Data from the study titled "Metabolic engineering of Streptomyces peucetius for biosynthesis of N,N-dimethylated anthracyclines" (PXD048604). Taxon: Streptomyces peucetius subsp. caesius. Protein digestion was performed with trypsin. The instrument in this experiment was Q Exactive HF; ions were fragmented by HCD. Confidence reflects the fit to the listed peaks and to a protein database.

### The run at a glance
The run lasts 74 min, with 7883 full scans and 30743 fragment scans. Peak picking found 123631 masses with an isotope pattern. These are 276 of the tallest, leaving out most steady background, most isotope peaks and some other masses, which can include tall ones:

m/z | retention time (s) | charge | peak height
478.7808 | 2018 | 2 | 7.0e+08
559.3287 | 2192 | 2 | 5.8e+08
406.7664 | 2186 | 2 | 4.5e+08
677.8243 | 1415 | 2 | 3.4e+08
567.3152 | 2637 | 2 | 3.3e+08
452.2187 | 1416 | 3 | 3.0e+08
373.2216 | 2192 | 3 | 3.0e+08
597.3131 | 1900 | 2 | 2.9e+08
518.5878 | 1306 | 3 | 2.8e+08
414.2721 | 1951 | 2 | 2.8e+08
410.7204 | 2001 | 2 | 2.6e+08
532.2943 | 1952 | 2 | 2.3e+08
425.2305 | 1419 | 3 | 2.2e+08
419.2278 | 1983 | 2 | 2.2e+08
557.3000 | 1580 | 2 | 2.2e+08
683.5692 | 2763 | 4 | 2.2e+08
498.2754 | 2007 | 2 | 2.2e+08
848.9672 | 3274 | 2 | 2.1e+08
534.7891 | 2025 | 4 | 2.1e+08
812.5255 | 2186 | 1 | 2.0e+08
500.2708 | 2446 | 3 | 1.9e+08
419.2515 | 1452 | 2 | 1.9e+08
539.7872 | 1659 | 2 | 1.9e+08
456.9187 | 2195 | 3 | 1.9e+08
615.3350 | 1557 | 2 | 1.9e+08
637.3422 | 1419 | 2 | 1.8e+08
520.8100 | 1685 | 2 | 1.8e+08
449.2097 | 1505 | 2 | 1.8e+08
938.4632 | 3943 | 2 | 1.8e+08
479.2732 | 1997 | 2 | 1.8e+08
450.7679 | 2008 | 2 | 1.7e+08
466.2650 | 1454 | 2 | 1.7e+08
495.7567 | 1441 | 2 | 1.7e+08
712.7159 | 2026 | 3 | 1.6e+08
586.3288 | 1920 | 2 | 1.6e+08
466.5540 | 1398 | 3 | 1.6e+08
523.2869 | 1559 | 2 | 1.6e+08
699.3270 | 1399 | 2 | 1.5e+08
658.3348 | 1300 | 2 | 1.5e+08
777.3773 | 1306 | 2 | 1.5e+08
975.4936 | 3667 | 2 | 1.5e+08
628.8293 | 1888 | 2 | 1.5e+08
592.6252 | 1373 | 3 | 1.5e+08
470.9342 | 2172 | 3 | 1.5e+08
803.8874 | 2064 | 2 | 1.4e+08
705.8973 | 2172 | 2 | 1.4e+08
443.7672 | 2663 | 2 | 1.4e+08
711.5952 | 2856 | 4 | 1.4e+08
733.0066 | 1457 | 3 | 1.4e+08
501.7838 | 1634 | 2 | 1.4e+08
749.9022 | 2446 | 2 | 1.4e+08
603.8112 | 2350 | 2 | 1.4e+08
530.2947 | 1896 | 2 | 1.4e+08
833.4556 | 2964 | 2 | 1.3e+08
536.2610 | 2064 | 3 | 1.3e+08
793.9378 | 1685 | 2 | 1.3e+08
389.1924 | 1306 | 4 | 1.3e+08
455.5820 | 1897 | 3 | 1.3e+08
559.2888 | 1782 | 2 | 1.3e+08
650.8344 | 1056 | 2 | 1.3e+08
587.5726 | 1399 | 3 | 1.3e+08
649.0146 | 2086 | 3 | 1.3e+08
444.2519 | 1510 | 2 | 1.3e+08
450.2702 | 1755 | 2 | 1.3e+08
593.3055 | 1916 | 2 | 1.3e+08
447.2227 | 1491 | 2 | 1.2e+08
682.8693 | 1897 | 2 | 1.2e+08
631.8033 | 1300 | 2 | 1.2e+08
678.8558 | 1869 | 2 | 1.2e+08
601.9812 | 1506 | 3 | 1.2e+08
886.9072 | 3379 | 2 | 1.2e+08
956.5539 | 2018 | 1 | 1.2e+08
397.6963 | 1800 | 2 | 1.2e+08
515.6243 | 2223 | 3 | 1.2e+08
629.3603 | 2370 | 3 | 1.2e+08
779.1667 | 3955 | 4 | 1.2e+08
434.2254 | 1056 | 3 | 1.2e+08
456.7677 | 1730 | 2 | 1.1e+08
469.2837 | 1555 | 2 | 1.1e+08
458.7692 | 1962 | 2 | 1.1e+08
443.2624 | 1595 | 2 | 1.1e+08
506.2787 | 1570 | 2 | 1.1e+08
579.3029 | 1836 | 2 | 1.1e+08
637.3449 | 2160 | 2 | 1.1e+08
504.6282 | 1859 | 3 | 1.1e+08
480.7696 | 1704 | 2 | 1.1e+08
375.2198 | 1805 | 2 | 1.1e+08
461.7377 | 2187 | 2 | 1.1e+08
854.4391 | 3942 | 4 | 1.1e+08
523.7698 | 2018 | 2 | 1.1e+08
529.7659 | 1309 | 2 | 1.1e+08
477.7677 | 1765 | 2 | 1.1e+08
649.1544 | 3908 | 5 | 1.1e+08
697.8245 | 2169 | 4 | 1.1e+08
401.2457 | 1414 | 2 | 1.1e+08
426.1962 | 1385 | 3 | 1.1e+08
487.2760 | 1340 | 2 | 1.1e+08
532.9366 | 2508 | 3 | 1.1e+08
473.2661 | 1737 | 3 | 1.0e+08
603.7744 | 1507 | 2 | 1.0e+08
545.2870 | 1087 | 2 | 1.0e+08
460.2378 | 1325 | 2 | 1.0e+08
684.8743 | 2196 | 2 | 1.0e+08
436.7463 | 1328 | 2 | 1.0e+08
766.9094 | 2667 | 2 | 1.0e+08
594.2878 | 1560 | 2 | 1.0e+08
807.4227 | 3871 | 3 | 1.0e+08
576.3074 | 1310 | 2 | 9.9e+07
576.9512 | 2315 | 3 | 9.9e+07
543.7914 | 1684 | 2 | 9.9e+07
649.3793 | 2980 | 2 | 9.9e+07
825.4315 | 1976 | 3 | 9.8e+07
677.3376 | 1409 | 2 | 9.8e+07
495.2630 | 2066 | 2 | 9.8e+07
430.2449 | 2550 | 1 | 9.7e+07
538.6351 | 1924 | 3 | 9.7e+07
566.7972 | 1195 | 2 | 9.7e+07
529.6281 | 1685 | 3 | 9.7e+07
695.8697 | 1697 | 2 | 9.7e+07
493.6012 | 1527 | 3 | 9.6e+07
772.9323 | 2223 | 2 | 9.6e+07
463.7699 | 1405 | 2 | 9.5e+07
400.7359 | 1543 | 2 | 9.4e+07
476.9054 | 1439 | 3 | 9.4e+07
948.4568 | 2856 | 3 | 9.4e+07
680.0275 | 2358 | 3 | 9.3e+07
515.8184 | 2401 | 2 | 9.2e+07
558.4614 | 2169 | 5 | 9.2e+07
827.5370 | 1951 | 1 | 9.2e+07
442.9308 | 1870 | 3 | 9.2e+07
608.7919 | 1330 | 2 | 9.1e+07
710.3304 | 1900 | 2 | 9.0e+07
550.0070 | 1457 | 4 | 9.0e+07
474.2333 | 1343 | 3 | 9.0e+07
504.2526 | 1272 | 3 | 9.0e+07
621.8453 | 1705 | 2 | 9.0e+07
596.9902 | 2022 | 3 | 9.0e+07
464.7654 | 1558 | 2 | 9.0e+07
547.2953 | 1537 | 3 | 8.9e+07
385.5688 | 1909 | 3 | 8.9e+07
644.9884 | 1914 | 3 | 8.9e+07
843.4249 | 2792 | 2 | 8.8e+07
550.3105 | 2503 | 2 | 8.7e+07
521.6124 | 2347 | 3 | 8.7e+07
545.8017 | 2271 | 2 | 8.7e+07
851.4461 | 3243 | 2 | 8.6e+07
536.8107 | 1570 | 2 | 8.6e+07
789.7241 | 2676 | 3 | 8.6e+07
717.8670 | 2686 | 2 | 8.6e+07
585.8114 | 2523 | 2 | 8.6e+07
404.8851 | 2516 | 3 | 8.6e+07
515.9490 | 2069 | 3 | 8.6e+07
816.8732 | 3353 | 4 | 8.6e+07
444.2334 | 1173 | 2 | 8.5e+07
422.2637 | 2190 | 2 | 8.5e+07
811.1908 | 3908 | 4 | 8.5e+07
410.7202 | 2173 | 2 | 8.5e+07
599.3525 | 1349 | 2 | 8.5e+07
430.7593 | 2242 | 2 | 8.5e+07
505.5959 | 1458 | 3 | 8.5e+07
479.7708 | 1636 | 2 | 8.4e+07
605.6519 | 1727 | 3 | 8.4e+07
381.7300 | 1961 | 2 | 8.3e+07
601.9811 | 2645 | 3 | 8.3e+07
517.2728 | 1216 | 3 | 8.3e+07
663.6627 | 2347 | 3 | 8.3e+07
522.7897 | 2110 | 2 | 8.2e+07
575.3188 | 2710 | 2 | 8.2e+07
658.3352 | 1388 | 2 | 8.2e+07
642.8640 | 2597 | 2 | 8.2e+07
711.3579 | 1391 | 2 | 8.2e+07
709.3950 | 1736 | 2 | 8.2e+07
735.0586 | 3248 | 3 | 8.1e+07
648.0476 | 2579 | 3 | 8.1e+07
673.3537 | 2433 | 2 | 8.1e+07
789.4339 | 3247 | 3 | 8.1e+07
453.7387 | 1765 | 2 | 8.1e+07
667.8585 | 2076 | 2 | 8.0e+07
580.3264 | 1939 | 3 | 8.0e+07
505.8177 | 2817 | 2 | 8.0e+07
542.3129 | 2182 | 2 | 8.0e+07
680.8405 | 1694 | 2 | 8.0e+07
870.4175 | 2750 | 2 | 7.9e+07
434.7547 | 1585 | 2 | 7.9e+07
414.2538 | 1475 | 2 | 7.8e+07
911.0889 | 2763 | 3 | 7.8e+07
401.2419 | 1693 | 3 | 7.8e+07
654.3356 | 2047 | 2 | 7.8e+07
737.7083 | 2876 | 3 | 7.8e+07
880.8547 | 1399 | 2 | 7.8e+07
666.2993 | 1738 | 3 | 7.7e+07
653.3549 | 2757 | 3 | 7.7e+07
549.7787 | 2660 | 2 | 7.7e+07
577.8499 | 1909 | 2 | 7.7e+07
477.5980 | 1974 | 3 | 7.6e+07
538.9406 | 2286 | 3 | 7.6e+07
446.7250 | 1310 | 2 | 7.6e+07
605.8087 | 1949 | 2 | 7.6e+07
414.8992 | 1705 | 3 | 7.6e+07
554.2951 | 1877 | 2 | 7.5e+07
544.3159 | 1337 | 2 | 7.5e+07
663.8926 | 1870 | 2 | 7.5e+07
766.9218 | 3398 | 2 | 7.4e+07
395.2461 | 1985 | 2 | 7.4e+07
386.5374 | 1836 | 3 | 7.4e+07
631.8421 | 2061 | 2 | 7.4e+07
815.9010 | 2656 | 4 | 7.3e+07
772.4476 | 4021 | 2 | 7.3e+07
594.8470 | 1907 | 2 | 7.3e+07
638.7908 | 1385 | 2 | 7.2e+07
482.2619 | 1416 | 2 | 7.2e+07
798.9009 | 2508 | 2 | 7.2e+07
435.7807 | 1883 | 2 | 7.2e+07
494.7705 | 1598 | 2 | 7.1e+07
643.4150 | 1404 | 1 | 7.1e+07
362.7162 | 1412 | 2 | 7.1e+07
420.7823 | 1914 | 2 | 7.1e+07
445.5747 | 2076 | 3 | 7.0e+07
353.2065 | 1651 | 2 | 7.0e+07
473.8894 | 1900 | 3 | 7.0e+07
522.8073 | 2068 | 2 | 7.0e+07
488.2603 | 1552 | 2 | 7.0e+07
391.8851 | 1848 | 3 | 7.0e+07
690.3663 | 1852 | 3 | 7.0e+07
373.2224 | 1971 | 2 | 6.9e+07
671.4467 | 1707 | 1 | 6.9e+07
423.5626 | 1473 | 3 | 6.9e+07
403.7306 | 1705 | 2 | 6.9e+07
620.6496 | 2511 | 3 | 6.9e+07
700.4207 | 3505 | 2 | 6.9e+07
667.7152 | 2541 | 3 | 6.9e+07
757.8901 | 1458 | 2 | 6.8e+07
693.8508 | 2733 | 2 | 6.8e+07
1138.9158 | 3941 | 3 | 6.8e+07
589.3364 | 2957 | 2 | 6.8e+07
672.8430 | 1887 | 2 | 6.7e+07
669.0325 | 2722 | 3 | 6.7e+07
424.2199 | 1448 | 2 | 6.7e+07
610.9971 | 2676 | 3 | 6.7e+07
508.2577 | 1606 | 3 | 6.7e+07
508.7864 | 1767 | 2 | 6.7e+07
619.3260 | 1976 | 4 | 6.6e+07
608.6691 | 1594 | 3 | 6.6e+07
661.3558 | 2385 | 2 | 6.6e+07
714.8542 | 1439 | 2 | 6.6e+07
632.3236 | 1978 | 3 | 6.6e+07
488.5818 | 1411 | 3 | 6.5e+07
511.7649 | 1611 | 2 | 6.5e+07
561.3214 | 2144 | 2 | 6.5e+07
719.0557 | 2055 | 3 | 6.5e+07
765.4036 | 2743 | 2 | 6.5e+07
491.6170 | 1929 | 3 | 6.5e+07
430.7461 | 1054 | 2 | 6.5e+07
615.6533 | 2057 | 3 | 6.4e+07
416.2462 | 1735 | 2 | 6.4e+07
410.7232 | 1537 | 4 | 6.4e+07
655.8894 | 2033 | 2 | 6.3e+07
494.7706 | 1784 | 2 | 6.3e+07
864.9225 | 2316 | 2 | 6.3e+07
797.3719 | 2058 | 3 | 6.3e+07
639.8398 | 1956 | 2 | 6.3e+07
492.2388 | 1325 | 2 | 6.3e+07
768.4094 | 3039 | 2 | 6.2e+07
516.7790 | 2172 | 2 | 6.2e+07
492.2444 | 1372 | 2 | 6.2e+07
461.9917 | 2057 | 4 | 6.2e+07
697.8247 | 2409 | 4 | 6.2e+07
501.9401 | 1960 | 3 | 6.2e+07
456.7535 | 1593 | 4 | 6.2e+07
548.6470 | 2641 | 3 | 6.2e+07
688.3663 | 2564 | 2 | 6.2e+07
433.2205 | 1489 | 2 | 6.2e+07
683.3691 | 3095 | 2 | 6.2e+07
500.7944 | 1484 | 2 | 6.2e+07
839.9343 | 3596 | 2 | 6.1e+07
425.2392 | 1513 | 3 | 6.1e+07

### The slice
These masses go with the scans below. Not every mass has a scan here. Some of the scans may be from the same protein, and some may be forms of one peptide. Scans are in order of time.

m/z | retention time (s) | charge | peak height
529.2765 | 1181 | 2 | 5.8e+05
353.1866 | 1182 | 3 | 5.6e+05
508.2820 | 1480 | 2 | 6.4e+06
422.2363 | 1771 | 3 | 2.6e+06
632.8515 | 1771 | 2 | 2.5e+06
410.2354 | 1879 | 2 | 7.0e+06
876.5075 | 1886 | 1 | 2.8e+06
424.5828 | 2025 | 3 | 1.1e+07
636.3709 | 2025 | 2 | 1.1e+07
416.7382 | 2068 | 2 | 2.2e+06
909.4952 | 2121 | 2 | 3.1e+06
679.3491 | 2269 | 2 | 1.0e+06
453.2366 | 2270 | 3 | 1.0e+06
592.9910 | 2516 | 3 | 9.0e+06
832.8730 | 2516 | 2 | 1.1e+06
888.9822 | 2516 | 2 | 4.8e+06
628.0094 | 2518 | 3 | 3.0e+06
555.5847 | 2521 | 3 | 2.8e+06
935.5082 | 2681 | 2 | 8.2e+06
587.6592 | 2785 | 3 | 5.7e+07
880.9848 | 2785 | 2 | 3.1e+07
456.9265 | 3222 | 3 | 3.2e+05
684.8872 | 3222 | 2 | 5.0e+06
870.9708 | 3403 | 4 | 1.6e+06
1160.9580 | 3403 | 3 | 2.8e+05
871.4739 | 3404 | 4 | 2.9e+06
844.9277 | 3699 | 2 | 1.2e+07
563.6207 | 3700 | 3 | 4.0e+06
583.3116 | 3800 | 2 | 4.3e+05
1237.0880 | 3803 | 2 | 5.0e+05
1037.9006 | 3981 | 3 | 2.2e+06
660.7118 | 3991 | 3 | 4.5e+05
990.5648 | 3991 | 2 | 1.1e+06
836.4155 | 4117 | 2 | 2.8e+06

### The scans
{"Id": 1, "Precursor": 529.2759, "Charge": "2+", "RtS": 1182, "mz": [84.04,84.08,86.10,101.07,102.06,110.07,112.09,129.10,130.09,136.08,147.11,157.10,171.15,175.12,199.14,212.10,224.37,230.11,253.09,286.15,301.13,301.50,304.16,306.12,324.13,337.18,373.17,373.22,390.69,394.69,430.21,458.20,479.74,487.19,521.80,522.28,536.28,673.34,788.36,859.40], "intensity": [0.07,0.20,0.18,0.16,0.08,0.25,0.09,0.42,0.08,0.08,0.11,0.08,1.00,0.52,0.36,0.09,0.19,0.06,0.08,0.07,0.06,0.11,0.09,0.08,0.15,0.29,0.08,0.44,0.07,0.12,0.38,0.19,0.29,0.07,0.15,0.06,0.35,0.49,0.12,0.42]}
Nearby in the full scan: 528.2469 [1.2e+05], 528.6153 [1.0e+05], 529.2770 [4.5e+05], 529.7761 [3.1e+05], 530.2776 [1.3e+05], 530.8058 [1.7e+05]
Assigned peaks: 175.12 y1, 373.22 y3, 536.28 y4, 673.34 y5, 337.18 y5^2, 788.36 y6, 394.69 y6^2, 859.40 y7, 430.21 y7^2, 479.74 y8^2, 199.14 b2, 171.15 a2, 253.09 DH internal, 301.13 HY internal, 324.13 ADH internal, 487.19 ADHY internal, 110.07 immonium H, 112.09 immonium R-17, 136.08 immonium Y
Candidates:
- VVADHYPTR	99%

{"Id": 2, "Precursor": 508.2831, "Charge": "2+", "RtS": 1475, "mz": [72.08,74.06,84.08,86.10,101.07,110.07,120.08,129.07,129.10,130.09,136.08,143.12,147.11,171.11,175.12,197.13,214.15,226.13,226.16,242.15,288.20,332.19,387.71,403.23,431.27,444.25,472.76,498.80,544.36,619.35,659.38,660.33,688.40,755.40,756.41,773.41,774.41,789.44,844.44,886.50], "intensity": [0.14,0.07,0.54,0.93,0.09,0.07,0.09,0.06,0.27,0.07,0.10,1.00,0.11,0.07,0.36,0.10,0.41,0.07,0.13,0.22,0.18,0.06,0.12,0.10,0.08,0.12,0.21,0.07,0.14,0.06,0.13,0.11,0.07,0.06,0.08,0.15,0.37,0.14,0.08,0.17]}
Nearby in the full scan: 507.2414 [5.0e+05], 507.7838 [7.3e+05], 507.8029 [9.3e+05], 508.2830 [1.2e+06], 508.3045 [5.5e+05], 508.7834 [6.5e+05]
Assigned peaks: 175.12 y1, 431.27 y3, 544.36 y4, 659.38 y5, 774.41 y6, 387.71 y6^2, 444.25 y7^2, 472.76 y8^2, 129.07 b2, 242.15 b3, 756.41 y6-18, 101.07 a2, 214.15 a3, 143.12 GL-28 internal, 171.11 GL internal, 84.08 immonium K-17, 86.10 immonium L/I
Candidates:
- AGLDDLQKR	99%

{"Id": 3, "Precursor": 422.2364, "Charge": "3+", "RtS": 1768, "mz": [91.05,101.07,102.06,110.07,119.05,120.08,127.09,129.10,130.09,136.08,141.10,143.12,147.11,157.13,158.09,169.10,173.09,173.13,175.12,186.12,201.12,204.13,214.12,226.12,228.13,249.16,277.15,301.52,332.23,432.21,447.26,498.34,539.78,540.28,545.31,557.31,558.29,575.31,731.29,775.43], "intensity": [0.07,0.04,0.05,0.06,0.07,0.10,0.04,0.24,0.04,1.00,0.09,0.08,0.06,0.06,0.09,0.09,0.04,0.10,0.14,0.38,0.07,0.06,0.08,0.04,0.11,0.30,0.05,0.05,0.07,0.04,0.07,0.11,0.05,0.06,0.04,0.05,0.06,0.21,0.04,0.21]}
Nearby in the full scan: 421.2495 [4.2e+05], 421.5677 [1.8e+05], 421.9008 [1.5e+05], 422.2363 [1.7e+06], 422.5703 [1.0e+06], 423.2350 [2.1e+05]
Assigned peaks: 147.11 y1, 204.13 y2, 332.23 y3, 447.26 y4, 775.43 y7, 277.15 b2, 129.10 y1-18, 130.09 y1-17, 186.12 y2-18, 557.31 y5-18, 558.29 y5-17, 249.16 a2, 173.13 SI-28 internal, 201.12 SI internal, 214.12 NV internal, 228.13 LN internal, 101.07 immonium Q, 136.08 immonium Y
Candidates:
- YLNVSIQDKGK	99%

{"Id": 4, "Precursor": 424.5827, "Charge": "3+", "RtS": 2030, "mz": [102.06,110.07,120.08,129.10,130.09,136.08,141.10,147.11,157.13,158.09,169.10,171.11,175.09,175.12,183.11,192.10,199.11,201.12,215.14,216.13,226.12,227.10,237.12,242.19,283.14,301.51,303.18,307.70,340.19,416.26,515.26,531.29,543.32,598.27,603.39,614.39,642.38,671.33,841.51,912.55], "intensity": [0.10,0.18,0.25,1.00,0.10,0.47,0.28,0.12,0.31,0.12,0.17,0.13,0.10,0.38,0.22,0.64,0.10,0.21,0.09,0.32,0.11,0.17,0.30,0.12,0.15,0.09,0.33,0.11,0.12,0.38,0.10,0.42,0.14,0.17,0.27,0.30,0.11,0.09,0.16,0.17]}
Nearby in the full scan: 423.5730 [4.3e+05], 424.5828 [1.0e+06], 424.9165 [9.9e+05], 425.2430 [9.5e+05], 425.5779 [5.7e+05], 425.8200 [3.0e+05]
Assigned peaks: 175.12 y1, 303.18 y3, 416.26 y4, 531.29 y5, 543.32 b5, 642.38 b6, 158.09 y1-17, 169.10 b2-18, 614.39 a6, 102.06 immonium E
Candidates:
- VSKVEVVDLGAR	99%

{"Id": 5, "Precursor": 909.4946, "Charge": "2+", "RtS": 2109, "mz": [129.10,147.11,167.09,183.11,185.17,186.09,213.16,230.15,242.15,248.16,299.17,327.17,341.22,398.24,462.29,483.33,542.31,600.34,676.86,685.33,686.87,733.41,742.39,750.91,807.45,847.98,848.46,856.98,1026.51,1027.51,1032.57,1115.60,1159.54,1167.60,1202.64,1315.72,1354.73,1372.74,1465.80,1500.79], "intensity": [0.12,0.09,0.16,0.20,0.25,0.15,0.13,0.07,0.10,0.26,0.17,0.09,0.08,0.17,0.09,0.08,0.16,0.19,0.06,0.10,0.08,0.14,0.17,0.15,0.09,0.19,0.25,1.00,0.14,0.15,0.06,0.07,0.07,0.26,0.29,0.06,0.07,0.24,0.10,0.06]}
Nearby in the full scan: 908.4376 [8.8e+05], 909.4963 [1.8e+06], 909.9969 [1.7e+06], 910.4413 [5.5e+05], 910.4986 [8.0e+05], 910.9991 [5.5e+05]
Assigned peaks: nothing assigned
Candidates: no peptide assigned

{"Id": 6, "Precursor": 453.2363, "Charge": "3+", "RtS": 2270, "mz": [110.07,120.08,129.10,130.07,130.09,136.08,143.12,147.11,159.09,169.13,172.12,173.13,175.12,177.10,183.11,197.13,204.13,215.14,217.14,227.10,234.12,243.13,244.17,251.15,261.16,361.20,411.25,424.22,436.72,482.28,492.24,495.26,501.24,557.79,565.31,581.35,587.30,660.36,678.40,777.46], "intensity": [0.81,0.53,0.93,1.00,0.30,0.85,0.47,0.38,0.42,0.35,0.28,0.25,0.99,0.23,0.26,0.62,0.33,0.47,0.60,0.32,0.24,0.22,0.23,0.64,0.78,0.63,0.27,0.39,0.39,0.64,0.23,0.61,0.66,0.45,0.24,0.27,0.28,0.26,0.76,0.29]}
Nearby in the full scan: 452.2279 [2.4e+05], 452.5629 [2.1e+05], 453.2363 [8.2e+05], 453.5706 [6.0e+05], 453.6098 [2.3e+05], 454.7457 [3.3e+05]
Assigned peaks: 147.11 y1, 204.13 y2, 261.16 y3, 424.22 y4, 495.26 y5, 251.15 b2, 129.10 y1-18, 130.09 y1-17, 110.07 immonium H, 136.08 immonium Y, 159.09 immonium W
Candidates:
- LHPEWTVAYGGK	99%

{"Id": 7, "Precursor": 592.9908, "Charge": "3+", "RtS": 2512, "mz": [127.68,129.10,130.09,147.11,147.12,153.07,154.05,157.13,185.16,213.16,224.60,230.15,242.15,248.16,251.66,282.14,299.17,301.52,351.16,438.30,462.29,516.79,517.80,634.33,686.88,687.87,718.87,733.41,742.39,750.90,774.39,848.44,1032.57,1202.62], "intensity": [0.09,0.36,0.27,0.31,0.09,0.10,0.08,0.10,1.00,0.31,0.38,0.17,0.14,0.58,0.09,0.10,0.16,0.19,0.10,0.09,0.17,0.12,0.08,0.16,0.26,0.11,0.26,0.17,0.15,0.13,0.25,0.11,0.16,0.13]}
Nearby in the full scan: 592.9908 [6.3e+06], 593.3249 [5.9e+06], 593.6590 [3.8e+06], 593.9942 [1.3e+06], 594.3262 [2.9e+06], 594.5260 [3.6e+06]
Assigned peaks: 147.11 y1, 248.16 y2, 462.29 y4, 733.41 y6, 848.44 y7, 1032.57 y9, 516.79 y9^2, 718.87 y13^2, 213.16 b2, 129.10 y1-18, 130.09 y1-17, 230.15 y2-18, 686.88 y13-64^2, 774.39 y14-17^2, 185.16 a2, 242.15 LQ internal, 299.17 LQG internal
Candidates:
- VLQGLSM[Oxidation]AIDRDTITK	99%

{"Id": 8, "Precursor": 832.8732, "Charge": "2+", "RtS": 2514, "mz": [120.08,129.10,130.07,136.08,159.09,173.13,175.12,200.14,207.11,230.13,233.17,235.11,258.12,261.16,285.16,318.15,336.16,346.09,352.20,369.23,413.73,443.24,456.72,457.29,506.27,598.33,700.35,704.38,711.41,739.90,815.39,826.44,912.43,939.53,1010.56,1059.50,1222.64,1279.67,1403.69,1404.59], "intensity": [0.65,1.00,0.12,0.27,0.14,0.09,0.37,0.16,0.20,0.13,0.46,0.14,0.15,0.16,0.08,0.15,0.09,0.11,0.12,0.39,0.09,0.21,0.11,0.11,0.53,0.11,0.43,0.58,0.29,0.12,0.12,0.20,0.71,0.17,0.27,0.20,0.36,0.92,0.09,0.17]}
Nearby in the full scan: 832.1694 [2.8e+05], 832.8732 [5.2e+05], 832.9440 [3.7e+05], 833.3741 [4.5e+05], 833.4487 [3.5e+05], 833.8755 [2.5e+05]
Assigned peaks: 175.12 y1, 506.27 y4, 700.35 y6, 815.39 y7, 912.43 y8, 456.72 y8^2, 1059.50 y9, 1404.59 y12, 261.16 b2, 233.17 a2, 346.09 DDD internal, 120.08 immonium F, 136.08 immonium Y
Candidates:
- FLDDDFPDGHPYAR	99%

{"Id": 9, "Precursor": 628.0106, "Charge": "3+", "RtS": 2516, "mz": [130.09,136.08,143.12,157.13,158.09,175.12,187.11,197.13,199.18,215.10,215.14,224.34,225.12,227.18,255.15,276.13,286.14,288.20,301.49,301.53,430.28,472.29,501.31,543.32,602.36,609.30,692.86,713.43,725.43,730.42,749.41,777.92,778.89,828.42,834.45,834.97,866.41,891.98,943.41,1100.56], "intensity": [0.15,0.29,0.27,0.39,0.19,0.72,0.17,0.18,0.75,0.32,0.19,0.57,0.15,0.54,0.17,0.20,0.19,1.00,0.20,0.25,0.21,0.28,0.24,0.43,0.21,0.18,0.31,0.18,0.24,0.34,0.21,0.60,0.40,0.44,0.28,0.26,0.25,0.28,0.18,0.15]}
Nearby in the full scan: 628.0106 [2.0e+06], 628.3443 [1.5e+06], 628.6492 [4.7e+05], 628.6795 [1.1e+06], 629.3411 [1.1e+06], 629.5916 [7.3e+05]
Assigned peaks: 175.12 y1, 288.20 y2, 430.28 y4, 501.31 y5, 602.36 y6, 730.42 y8, 1100.56 y12, 692.86 y15^2, 749.41 y16^2, 777.92 y17^2, 834.45 y18^2, 891.98 y19^2, 215.10 b2, 158.09 y1-17, 828.42 y9-17, 187.11 a2, 286.14 DLG internal
Candidates:
- VDLGLGRAPGTDGATAAALR	99%

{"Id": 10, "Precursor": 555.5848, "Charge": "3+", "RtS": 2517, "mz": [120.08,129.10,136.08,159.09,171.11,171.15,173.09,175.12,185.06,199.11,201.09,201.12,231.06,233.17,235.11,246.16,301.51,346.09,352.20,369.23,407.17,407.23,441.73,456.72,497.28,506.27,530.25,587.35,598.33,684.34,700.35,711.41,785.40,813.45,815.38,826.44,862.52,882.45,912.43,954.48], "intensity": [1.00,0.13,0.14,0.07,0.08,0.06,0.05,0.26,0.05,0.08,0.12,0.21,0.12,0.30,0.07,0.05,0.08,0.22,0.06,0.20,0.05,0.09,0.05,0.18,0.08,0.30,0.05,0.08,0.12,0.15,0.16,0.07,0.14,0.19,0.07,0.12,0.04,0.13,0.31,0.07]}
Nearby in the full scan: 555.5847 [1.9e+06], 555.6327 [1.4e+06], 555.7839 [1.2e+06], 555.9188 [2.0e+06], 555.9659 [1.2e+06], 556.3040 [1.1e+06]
The same neutral mass as scan 8, in a different charge state and at about the same time. Recurring here: scan 8's y1, y4, y6, y7, y8 and y8^2.
Assigned peaks: 175.12 y1, 246.16 y2, 506.27 y4, 700.35 y6, 815.38 y7, 912.43 y8, 456.72 y8^2, 530.25 y9^2, 233.17 a2, 231.06 DD internal, 235.11 YA internal, 346.09 DDD internal, 407.17 PDGH internal, 120.08 immonium F, 136.08 immonium Y
Candidates:
- FLDDDFPDGHPYAR	99%
Further peaks fit a co-eluting peptide: WAKGPDALDLTQPPR, charge 3, m/z 555.63; its peaks: 369.23 y3, 497.28 y4, 598.33 y5, 711.41 y6, 826.44 y7, 954.48 b9

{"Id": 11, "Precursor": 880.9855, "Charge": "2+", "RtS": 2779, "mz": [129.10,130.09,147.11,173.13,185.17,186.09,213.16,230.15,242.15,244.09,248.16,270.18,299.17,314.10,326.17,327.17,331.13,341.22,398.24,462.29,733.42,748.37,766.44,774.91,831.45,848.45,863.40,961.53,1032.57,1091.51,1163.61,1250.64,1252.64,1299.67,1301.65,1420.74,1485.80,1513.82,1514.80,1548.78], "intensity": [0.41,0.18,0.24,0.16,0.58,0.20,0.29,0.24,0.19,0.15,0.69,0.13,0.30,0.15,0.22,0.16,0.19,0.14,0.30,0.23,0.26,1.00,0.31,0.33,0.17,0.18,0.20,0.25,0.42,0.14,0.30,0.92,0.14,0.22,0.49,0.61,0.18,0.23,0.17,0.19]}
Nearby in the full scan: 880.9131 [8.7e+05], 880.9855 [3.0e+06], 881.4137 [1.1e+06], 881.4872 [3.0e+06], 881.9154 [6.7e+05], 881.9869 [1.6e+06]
Against scan 7, the neutral mass is about 15.99 Da lighter. Recurring here: scan 7's b2, y1, y2, y4, y6, y7 and y9.
Assigned peaks: 147.11 y1, 248.16 y2, 462.29 y4, 733.42 y6, 848.45 y7, 961.53 y8, 1032.57 y9, 1163.61 y10, 1250.64 y11, 1420.74 y13, 774.91 y14^2, 831.45 y15^2, 213.16 b2, 341.22 b3, 398.24 b4, 1299.67 b12, 1513.82 b14, 129.10 y1-18, 130.09 y1-17, 230.15 y2-18, 185.17 a2, 186.09 QG internal, 242.15 LQ internal, 299.17 LQG internal
Candidates:
- VLQGLSMAIDRDTITK	99%
Further peaks fit a co-eluting peptide: ESDQPLDLDPSQGFGR, charge 2, m/z 880.91; its peaks: 748.37 y7, 863.40 y8, 1091.51 y10, 1301.65 y12

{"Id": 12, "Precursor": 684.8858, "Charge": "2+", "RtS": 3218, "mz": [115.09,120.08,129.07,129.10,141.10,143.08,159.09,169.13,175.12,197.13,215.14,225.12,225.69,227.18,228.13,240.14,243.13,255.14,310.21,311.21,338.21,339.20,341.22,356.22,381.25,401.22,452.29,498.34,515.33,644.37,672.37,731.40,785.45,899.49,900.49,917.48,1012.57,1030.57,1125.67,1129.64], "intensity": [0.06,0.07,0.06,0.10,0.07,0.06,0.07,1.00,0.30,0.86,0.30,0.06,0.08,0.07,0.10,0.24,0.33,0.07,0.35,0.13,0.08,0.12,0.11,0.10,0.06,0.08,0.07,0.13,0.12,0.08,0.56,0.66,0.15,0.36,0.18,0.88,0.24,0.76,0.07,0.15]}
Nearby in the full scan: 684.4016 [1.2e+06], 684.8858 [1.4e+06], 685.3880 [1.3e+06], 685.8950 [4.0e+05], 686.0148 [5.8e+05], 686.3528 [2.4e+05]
Assigned peaks: 175.12 y1, 515.33 y4, 644.37 y5, 731.40 y6, 917.48 y7, 1030.57 y8, 1129.64 y9, 143.08 b2, 240.14 b3, 339.20 b4, 452.29 b5, 1012.57 y8-18, 115.09 a2, 311.21 a4, 169.13 PV-28 internal, 197.13 PV internal, 228.13 QV internal, 310.21 PVL internal, 341.22 QVL internal, 381.25 APVL internal, 159.09 immonium W
Candidates:
- AAPVLWSEQVLR	99%
Further peaks fit a co-eluting peptide: EIILNLPATVER, charge 2, m/z 684.40; its peaks: 243.13 b2, 356.22 b3, 672.37 y6, 785.45 y7, 899.49 y8, 1125.67 y10

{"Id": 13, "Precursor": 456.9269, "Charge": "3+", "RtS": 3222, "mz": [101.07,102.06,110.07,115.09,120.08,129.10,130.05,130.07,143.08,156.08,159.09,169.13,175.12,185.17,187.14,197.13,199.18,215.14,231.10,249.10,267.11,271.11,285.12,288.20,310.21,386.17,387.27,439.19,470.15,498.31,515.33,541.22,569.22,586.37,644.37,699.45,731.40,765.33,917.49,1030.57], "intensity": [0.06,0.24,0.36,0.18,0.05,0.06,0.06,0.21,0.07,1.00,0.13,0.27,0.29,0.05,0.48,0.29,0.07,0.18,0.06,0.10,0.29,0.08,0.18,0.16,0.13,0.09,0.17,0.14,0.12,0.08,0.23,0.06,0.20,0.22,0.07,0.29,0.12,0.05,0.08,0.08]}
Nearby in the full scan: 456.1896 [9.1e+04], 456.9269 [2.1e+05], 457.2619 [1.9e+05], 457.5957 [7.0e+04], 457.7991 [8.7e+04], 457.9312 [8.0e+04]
The same neutral mass as scan 12, at another charge and at about the same time. The peaks in common include scan 12's b2, y1, y4, y5, y6, y7 and y8.
Assigned peaks: 175.12 y1, 288.20 y2, 387.27 y3, 515.33 y4, 644.37 y5, 731.40 y6, 917.49 y7, 1030.57 y8, 143.08 b2, 498.31 y4-17, 115.09 a2, 310.21 PVL internal, 101.07 immonium Q, 102.06 immonium E, 159.09 immonium W
Candidates:
- AAPVLWSEQVLR	99%

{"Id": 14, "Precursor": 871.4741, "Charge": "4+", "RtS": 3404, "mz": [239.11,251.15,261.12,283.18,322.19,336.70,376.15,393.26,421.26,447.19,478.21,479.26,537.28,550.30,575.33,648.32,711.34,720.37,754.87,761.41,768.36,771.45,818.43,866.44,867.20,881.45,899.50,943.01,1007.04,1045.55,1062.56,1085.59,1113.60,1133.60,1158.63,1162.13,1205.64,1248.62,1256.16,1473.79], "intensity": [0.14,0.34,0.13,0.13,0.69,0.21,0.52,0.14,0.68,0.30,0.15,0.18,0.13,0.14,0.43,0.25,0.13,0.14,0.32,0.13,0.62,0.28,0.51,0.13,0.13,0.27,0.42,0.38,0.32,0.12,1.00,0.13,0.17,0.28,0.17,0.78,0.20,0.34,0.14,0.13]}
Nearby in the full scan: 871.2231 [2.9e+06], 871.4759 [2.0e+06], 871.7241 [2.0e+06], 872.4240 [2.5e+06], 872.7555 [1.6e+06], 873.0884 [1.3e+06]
Assigned peaks: 537.28 y5, 711.34 y7, 768.36 y8, 881.45 y9, 1473.79 y14, 943.01 y18^2, 1007.04 y19^2, 1113.60 y22^2, 1162.13 y23^2, 1205.64 y24^2, 1256.16 y25^2, 251.15 b2, 322.19 b3, 421.26 b4, 575.33 b6, 336.70 b7^2, 771.45 b8, 1158.63 b12, 393.26 a4, 479.26 PGPVQ internal, 550.30 PGPVQA internal
Candidates:
- IHAVPGPVQATSPGGVQSPARPPVWLLGSSGFSAR at M+2	98%

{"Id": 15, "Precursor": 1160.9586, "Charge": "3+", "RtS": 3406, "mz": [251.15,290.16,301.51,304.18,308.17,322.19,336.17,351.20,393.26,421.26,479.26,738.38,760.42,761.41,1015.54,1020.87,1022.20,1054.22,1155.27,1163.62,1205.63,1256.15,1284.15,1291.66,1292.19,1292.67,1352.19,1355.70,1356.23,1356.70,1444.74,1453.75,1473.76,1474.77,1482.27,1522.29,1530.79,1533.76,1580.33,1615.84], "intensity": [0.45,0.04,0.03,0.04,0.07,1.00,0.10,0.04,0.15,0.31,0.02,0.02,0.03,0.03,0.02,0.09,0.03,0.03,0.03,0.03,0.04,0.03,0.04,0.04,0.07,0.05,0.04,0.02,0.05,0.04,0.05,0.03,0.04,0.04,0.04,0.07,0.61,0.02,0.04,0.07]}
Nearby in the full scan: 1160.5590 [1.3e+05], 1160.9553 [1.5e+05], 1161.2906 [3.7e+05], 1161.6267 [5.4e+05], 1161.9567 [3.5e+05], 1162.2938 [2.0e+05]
Assigned peaks: 1473.76 y14, 1205.63 y24^2, 1256.15 y25^2, 1291.66 y26^2, 1355.70 y27^2, 1453.75 y29^2, 1482.27 y30^2, 1530.79 y31^2, 1580.33 y32^2, 1615.84 y33^2, 251.15 b2, 322.19 b3, 421.26 b4, 1444.74 y29-18^2, 1522.29 y31-17^2, 304.18 b3-18, 1292.19 b26-17^2, 393.26 a4, 1155.27 p-17^3, 308.17 HAV internal, 351.20 VPGP internal, 479.26 PGPVQ internal, 1474.77 y14 M+1
Candidates:
- IHAVPGPVQATSPGGVQSPARPPVWLLGSSGFSAR	90%

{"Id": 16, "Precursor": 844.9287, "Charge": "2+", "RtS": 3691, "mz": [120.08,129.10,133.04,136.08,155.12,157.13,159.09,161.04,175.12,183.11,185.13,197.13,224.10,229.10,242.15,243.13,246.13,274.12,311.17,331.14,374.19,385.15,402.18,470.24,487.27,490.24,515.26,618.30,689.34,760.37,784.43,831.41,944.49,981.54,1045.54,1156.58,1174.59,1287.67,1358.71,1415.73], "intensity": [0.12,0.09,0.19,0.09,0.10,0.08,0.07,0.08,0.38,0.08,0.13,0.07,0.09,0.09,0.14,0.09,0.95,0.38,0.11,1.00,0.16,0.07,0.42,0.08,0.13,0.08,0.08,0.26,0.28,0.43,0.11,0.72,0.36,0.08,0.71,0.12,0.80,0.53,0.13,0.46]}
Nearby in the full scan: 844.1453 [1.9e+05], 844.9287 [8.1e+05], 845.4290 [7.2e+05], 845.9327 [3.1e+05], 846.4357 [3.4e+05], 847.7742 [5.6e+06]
Assigned peaks: 175.12 y1, 490.24 y3, 618.30 y5, 689.34 y6, 760.37 y7, 831.41 y8, 944.49 y9, 1045.54 y10, 1174.59 y11, 1287.67 y12, 1358.71 y13, 1415.73 y14, 274.12 b2, 331.14 b3, 402.18 b4, 515.26 b5, 1156.58 y11-18, 133.04 a1, 246.13 a2, 374.19 a4, 487.27 a5, 157.13 AL-28 internal, 185.13 AL internal, 242.15 LGA internal, 243.13 LE internal, 159.09 immonium W
Candidates:
- C[Carbamidomethyl]LGALETLAAAGAWER	99%

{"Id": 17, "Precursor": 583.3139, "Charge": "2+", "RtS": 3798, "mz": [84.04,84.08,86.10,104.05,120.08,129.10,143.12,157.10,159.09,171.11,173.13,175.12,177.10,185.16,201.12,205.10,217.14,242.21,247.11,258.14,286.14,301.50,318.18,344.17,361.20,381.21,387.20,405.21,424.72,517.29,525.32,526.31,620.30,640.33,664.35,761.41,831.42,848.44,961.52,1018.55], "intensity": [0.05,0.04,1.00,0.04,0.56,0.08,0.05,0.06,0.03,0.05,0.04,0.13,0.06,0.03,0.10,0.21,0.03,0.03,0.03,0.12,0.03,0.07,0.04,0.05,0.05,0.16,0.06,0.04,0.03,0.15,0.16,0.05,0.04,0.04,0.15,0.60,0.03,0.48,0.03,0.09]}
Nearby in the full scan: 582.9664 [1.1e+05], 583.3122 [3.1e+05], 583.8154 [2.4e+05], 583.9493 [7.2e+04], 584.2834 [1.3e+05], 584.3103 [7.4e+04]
Assigned peaks: 175.12 y1, 361.20 y2, 517.29 y4, 664.35 y5, 761.41 y6, 381.21 y6^2, 848.44 y7, 424.72 y7^2, 961.52 y8, 1018.55 y9, 205.10 b2, 318.18 b3, 405.21 b4, 344.17 y2-17, 831.42 y7-17, 387.20 b4-18, 177.10 a2, 129.10 GV-28 internal, 143.12 GI-28 internal, 157.10 GV internal, 171.11 GI internal, 173.13 IS-28 internal, 201.12 IS internal, 258.14 GIS internal, 86.10 immonium L/I, 120.08 immonium F, 159.09 immonium W
Candidates:
- FGISPFGVWR	99%

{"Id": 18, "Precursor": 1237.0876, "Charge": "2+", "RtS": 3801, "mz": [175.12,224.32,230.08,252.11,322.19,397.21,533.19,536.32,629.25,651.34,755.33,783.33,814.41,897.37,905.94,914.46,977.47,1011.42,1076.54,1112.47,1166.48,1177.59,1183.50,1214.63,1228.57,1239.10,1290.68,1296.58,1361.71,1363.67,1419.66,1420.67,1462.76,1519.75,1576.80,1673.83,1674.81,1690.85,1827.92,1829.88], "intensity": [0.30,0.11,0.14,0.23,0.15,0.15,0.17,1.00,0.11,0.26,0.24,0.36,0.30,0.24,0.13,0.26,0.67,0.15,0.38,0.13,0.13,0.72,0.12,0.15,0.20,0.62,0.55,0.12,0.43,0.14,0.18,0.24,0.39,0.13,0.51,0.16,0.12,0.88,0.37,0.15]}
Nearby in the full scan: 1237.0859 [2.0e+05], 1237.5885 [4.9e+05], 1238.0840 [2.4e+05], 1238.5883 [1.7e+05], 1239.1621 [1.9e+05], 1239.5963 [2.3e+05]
Assigned peaks: 175.12 y1, 322.19 y2, 536.32 y4, 814.41 y6, 977.47 y7, 1076.54 y8, 1177.59 y9, 1290.68 y10, 1361.71 y11, 1462.76 y12, 1576.80 y13, 1690.85 y14, 1827.92 y15, 914.46 y15^2, 230.08 b2, 533.19 b5, 783.33 b7, 897.37 b8, 1011.42 b9, 1112.47 b10, 1183.50 b11, 1296.58 b12, 1673.83 y14-17, 905.94 y15-17^2, 629.25 b6-17, 1166.48 b11-17, 755.33 a7, 1228.57 p-17^2, 252.11 HN internal
Candidates:
- DNTDSLHNNTALTVYYDTIFR	99%

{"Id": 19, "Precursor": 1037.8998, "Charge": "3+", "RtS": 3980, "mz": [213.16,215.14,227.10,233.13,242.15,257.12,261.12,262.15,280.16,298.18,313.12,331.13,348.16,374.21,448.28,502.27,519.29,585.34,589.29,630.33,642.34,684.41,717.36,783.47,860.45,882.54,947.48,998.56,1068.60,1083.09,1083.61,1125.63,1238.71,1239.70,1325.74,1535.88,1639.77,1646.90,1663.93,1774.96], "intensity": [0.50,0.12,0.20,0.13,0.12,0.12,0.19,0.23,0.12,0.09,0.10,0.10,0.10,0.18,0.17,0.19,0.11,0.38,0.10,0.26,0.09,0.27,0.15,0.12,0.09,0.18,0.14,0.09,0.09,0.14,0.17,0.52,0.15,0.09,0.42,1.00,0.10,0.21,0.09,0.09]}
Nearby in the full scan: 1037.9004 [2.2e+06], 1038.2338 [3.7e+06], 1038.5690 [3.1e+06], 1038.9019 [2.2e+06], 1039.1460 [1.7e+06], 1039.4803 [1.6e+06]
Assigned peaks: 448.28 y4, 585.34 y5, 684.41 y6, 783.47 y7, 882.54 y8, 1068.60 y10, 1125.63 y11, 1238.71 y12, 1325.74 y13, 1535.88 y15, 1663.93 y16, 1083.09 y20^2, 213.16 b2, 642.34 b6, 860.45 b8, 947.48 b9, 1646.90 y16-17, 1774.96 y17-17, 215.14 LT internal, 233.13 PY-28 internal, 242.15 LQ internal, 257.12 QQ internal, 261.12 PY internal, 280.16 PIS-18 internal, 298.18 PIS internal, 313.12 DNT-18 internal, 331.13 DNT internal, 348.16 SPY internal, 374.21 PYL internal, 502.27 PYLQ internal, 630.33 PYLQQ internal
Candidates:
- LVVDNTFASPYLQQPISLGADVVVHSLTK	99%

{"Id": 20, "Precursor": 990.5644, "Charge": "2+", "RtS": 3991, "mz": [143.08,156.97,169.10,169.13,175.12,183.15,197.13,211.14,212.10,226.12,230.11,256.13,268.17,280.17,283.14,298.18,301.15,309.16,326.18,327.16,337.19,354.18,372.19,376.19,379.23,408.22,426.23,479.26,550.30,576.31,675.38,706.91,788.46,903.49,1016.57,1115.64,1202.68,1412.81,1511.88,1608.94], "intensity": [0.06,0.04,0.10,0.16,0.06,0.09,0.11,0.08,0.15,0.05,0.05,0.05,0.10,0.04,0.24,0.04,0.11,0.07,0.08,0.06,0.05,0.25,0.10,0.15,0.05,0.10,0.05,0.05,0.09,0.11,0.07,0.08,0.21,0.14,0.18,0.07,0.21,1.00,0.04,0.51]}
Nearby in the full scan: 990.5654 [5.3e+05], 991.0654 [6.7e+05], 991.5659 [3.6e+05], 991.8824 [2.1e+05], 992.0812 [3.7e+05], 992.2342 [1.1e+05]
Assigned peaks: 175.12 y1, 376.19 y4, 576.31 y6, 675.38 y7, 788.46 y8, 903.49 y9, 1016.57 y10, 1115.64 y11, 1202.68 y12, 1412.81 y14, 706.91 y14^2, 1511.88 y15, 1608.94 y16, 143.08 b2, 301.15 b4, 372.19 b5, 283.14 b4-18, 354.18 b5-18, 550.30 b7-18, 169.10 AP internal, 169.13 PV-28 internal, 183.15 PL-28 internal, 197.13 PV internal, 211.14 PL internal, 212.10 AGT-18 internal, 230.11 AGT internal, 268.17 APV internal, 280.17 PLS-18 internal, 298.18 PLS internal, 327.16 GTAP internal
Candidates:
- AAGTAPVPLSVLDLVTVGSGR	99%

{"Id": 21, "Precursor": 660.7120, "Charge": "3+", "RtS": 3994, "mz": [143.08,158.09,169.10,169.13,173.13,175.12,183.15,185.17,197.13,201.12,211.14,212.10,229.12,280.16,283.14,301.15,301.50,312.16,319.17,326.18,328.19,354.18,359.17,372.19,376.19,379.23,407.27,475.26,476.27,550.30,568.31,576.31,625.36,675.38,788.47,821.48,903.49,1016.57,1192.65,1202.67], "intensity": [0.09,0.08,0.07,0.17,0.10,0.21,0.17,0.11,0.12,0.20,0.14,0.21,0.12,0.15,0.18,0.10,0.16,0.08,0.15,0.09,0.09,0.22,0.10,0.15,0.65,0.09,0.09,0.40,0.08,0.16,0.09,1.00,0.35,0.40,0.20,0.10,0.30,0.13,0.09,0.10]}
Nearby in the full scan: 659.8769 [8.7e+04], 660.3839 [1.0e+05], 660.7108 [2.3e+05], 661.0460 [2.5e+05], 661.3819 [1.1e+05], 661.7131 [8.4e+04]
The same neutral mass as scan 20, at another charge and at about the same time. Recurring here: that scan's y1, y4, y6, y7, y8, y9, y10 and y12.
Assigned peaks: 175.12 y1, 319.17 y3, 376.19 y4, 475.26 y5, 576.31 y6, 675.38 y7, 788.47 y8, 903.49 y9, 1016.57 y10, 1202.67 y12, 143.08 b2, 301.15 b4, 372.19 b5, 568.31 b7, 1192.65 b13, 158.09 y1-17, 359.17 y4-17, 283.14 b4-18, 354.18 b5-18, 550.30 b7-18, 169.10 AP internal, 169.13 PV-28 internal, 173.13 LS-28 internal, 183.15 PL-28 internal, 197.13 PV internal, 201.12 LS internal, 211.14 PL internal, 229.12 LD internal, 328.19 VLD internal, 407.27 PVPL internal, 625.36 PLSVLD internal
Candidates:
- AAGTAPVPLSVLDLVTVGSGR	99%

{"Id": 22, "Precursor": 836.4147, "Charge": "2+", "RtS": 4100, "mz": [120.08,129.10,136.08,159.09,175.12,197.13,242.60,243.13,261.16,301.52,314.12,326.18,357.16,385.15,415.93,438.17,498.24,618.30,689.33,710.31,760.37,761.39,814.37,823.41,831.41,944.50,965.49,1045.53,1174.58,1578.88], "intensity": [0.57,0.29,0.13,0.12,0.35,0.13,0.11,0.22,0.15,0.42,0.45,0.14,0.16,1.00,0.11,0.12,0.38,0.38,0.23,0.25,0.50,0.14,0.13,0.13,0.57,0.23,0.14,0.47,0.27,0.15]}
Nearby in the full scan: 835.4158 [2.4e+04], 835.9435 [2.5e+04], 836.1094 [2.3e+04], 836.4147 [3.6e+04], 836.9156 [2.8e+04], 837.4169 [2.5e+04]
Relative to scan 16, this peptide measures about 17.03 Da lighter. Shared peaks include that scan's y1, y5, y6, y7, y8, y9, y10 and y11. Moved by the same mass: scan 16's b3 to 314.12, b4 to 385.15, b5 to 498.24.
Assigned peaks: 175.12 y1, 618.30 y5, 689.33 y6, 760.37 y7, 831.41 y8, 944.50 y9, 1045.53 y10, 1174.58 y11, 314.12 b3, 385.15 b4, 498.24 b5, 814.37 y8-17, 710.31 b7-18, 823.41 b8-18, 965.49 b10-18, 357.16 a4, 243.13 LE internal, 159.09 immonium W
Candidates:
- C[Pyro-carbamidomethyl]LGALETLAAAGAWER	70%

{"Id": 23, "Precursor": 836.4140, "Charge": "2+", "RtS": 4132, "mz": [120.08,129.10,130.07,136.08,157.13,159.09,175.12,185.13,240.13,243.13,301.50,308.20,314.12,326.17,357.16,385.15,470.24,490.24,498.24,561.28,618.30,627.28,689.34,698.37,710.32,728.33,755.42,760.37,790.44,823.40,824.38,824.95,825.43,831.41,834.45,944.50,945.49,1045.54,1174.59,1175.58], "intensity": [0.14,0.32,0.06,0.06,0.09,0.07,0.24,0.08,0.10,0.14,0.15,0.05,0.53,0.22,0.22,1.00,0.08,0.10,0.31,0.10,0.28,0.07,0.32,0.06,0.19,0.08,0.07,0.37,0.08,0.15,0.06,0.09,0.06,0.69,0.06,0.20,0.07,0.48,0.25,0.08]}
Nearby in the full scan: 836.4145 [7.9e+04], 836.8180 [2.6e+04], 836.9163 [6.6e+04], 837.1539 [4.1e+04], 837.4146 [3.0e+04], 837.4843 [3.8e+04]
Relative to scan 16, the neutral mass is about 17.03 Da lighter. The peaks in common include scan 16's y3, y5, y6, y7, y8, y9, y10 and y11. Shifted by that mass: that scan's b3 to 314.12, b4 to 385.15, b5 to 498.24.
Assigned peaks: 175.12 y1, 490.24 y3, 561.28 y4, 618.30 y5, 689.34 y6, 760.37 y7, 831.41 y8, 944.50 y9, 1045.54 y10, 1174.59 y11, 314.12 b3, 385.15 b4, 498.24 b5, 627.28 b6, 728.33 b7, 710.32 b7-18, 823.40 b8-18, 357.16 a4, 470.24 a5, 157.13 AL-28 internal, 185.13 AL internal, 243.13 LE internal, 159.09 immonium W
Candidates:
- C[Pyro-carbamidomethyl]LGALETLAAAGAWER	70%

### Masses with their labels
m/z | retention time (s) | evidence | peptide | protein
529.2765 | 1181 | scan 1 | VVADHYPTR | Family 10 glycosylhydrolase (A0ABY6I2G1)
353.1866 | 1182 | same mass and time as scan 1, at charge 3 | VVADHYPTR | Family 10 glycosylhydrolase (A0ABY6I2G1)
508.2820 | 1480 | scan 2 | AGLDDLQKR | LLM class flavin-dependent oxidoreductase (A0ABY6I935)
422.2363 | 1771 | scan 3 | YLNVSIQDKGK | -
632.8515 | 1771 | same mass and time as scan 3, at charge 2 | YLNVSIQDKGK | -
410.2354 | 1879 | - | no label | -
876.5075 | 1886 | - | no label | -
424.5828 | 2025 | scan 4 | VSKVEVVDLGAR | -
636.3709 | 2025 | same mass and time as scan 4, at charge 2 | VSKVEVVDLGAR | -
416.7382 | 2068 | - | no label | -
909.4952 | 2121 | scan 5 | no label | -
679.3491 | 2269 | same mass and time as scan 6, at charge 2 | LHPEWTVAYGGK | Family 10 glycosylhydrolase (A0ABY6I2G1)
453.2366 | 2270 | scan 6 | LHPEWTVAYGGK | Family 10 glycosylhydrolase (A0ABY6I2G1)
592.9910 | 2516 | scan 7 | VLQGLSM[Oxidation]AIDRDTITK | -
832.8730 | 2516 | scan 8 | FLDDDFPDGHPYAR | LLM class flavin-dependent oxidoreductase (A0ABY6I935)
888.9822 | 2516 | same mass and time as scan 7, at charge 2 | VLQGLSM[Oxidation]AIDRDTITK | -
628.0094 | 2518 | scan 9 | VDLGLGRAPGTDGATAAALR | LLM class flavin-dependent oxidoreductase (A0ABY6I935)
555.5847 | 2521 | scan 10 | FLDDDFPDGHPYAR | LLM class flavin-dependent oxidoreductase (A0ABY6I935)
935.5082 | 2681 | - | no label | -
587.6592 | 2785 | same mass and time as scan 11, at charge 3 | VLQGLSMAIDRDTITK | -
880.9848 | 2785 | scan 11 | VLQGLSMAIDRDTITK | -
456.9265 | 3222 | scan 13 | AAPVLWSEQVLR | -
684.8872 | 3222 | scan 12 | AAPVLWSEQVLR | -
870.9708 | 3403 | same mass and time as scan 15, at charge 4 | IHAVPGPVQATSPGGVQSPARPPVWLLGSSGFSAR | LLM class flavin-dependent oxidoreductase (A0ABY6I935)
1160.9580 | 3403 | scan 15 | IHAVPGPVQATSPGGVQSPARPPVWLLGSSGFSAR | LLM class flavin-dependent oxidoreductase (A0ABY6I935)
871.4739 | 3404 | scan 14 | IHAVPGPVQATSPGGVQSPARPPVWLLGSSGFSAR at M+2 | LLM class flavin-dependent oxidoreductase (A0ABY6I935)
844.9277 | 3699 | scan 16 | C[Carbamidomethyl]LGALETLAAAGAWER | -
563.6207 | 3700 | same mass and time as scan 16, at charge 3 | C[Carbamidomethyl]LGALETLAAAGAWER | -
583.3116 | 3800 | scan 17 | FGISPFGVWR | Family 10 glycosylhydrolase (A0ABY6I2G1)
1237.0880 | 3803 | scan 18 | DNTDSLHNNTALTVYYDTIFR | -
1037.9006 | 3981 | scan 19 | LVVDNTFASPYLQQPISLGADVVVHSLTK | -
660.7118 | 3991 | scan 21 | AAGTAPVPLSVLDLVTVGSGR | LLM class flavin-dependent oxidoreductase (A0ABY6I935)
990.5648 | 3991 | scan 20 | AAGTAPVPLSVLDLVTVGSGR | LLM class flavin-dependent oxidoreductase (A0ABY6I935)
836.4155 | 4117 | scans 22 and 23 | C[Pyro-carbamidomethyl]LGALETLAAAGAWER (uncertain) | -

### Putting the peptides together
- Scans 1, 6 and 17: 3 peptides of Family 10 glycosylhydrolase (OGH68_06620, A0ABY6I2G1). These scans cover residues 167-178, 268-277 and 406-414 of its 419 residues.
- Scans 2, 8, 9, 10, 14, 15, 20 and 21: 5 peptides of LLM class flavin-dependent oxidoreductase (OGH68_12825, A0ABY6I935). These scans cover residues 16-36, 122-141, 163-211 and 326-334 of its 367 residues.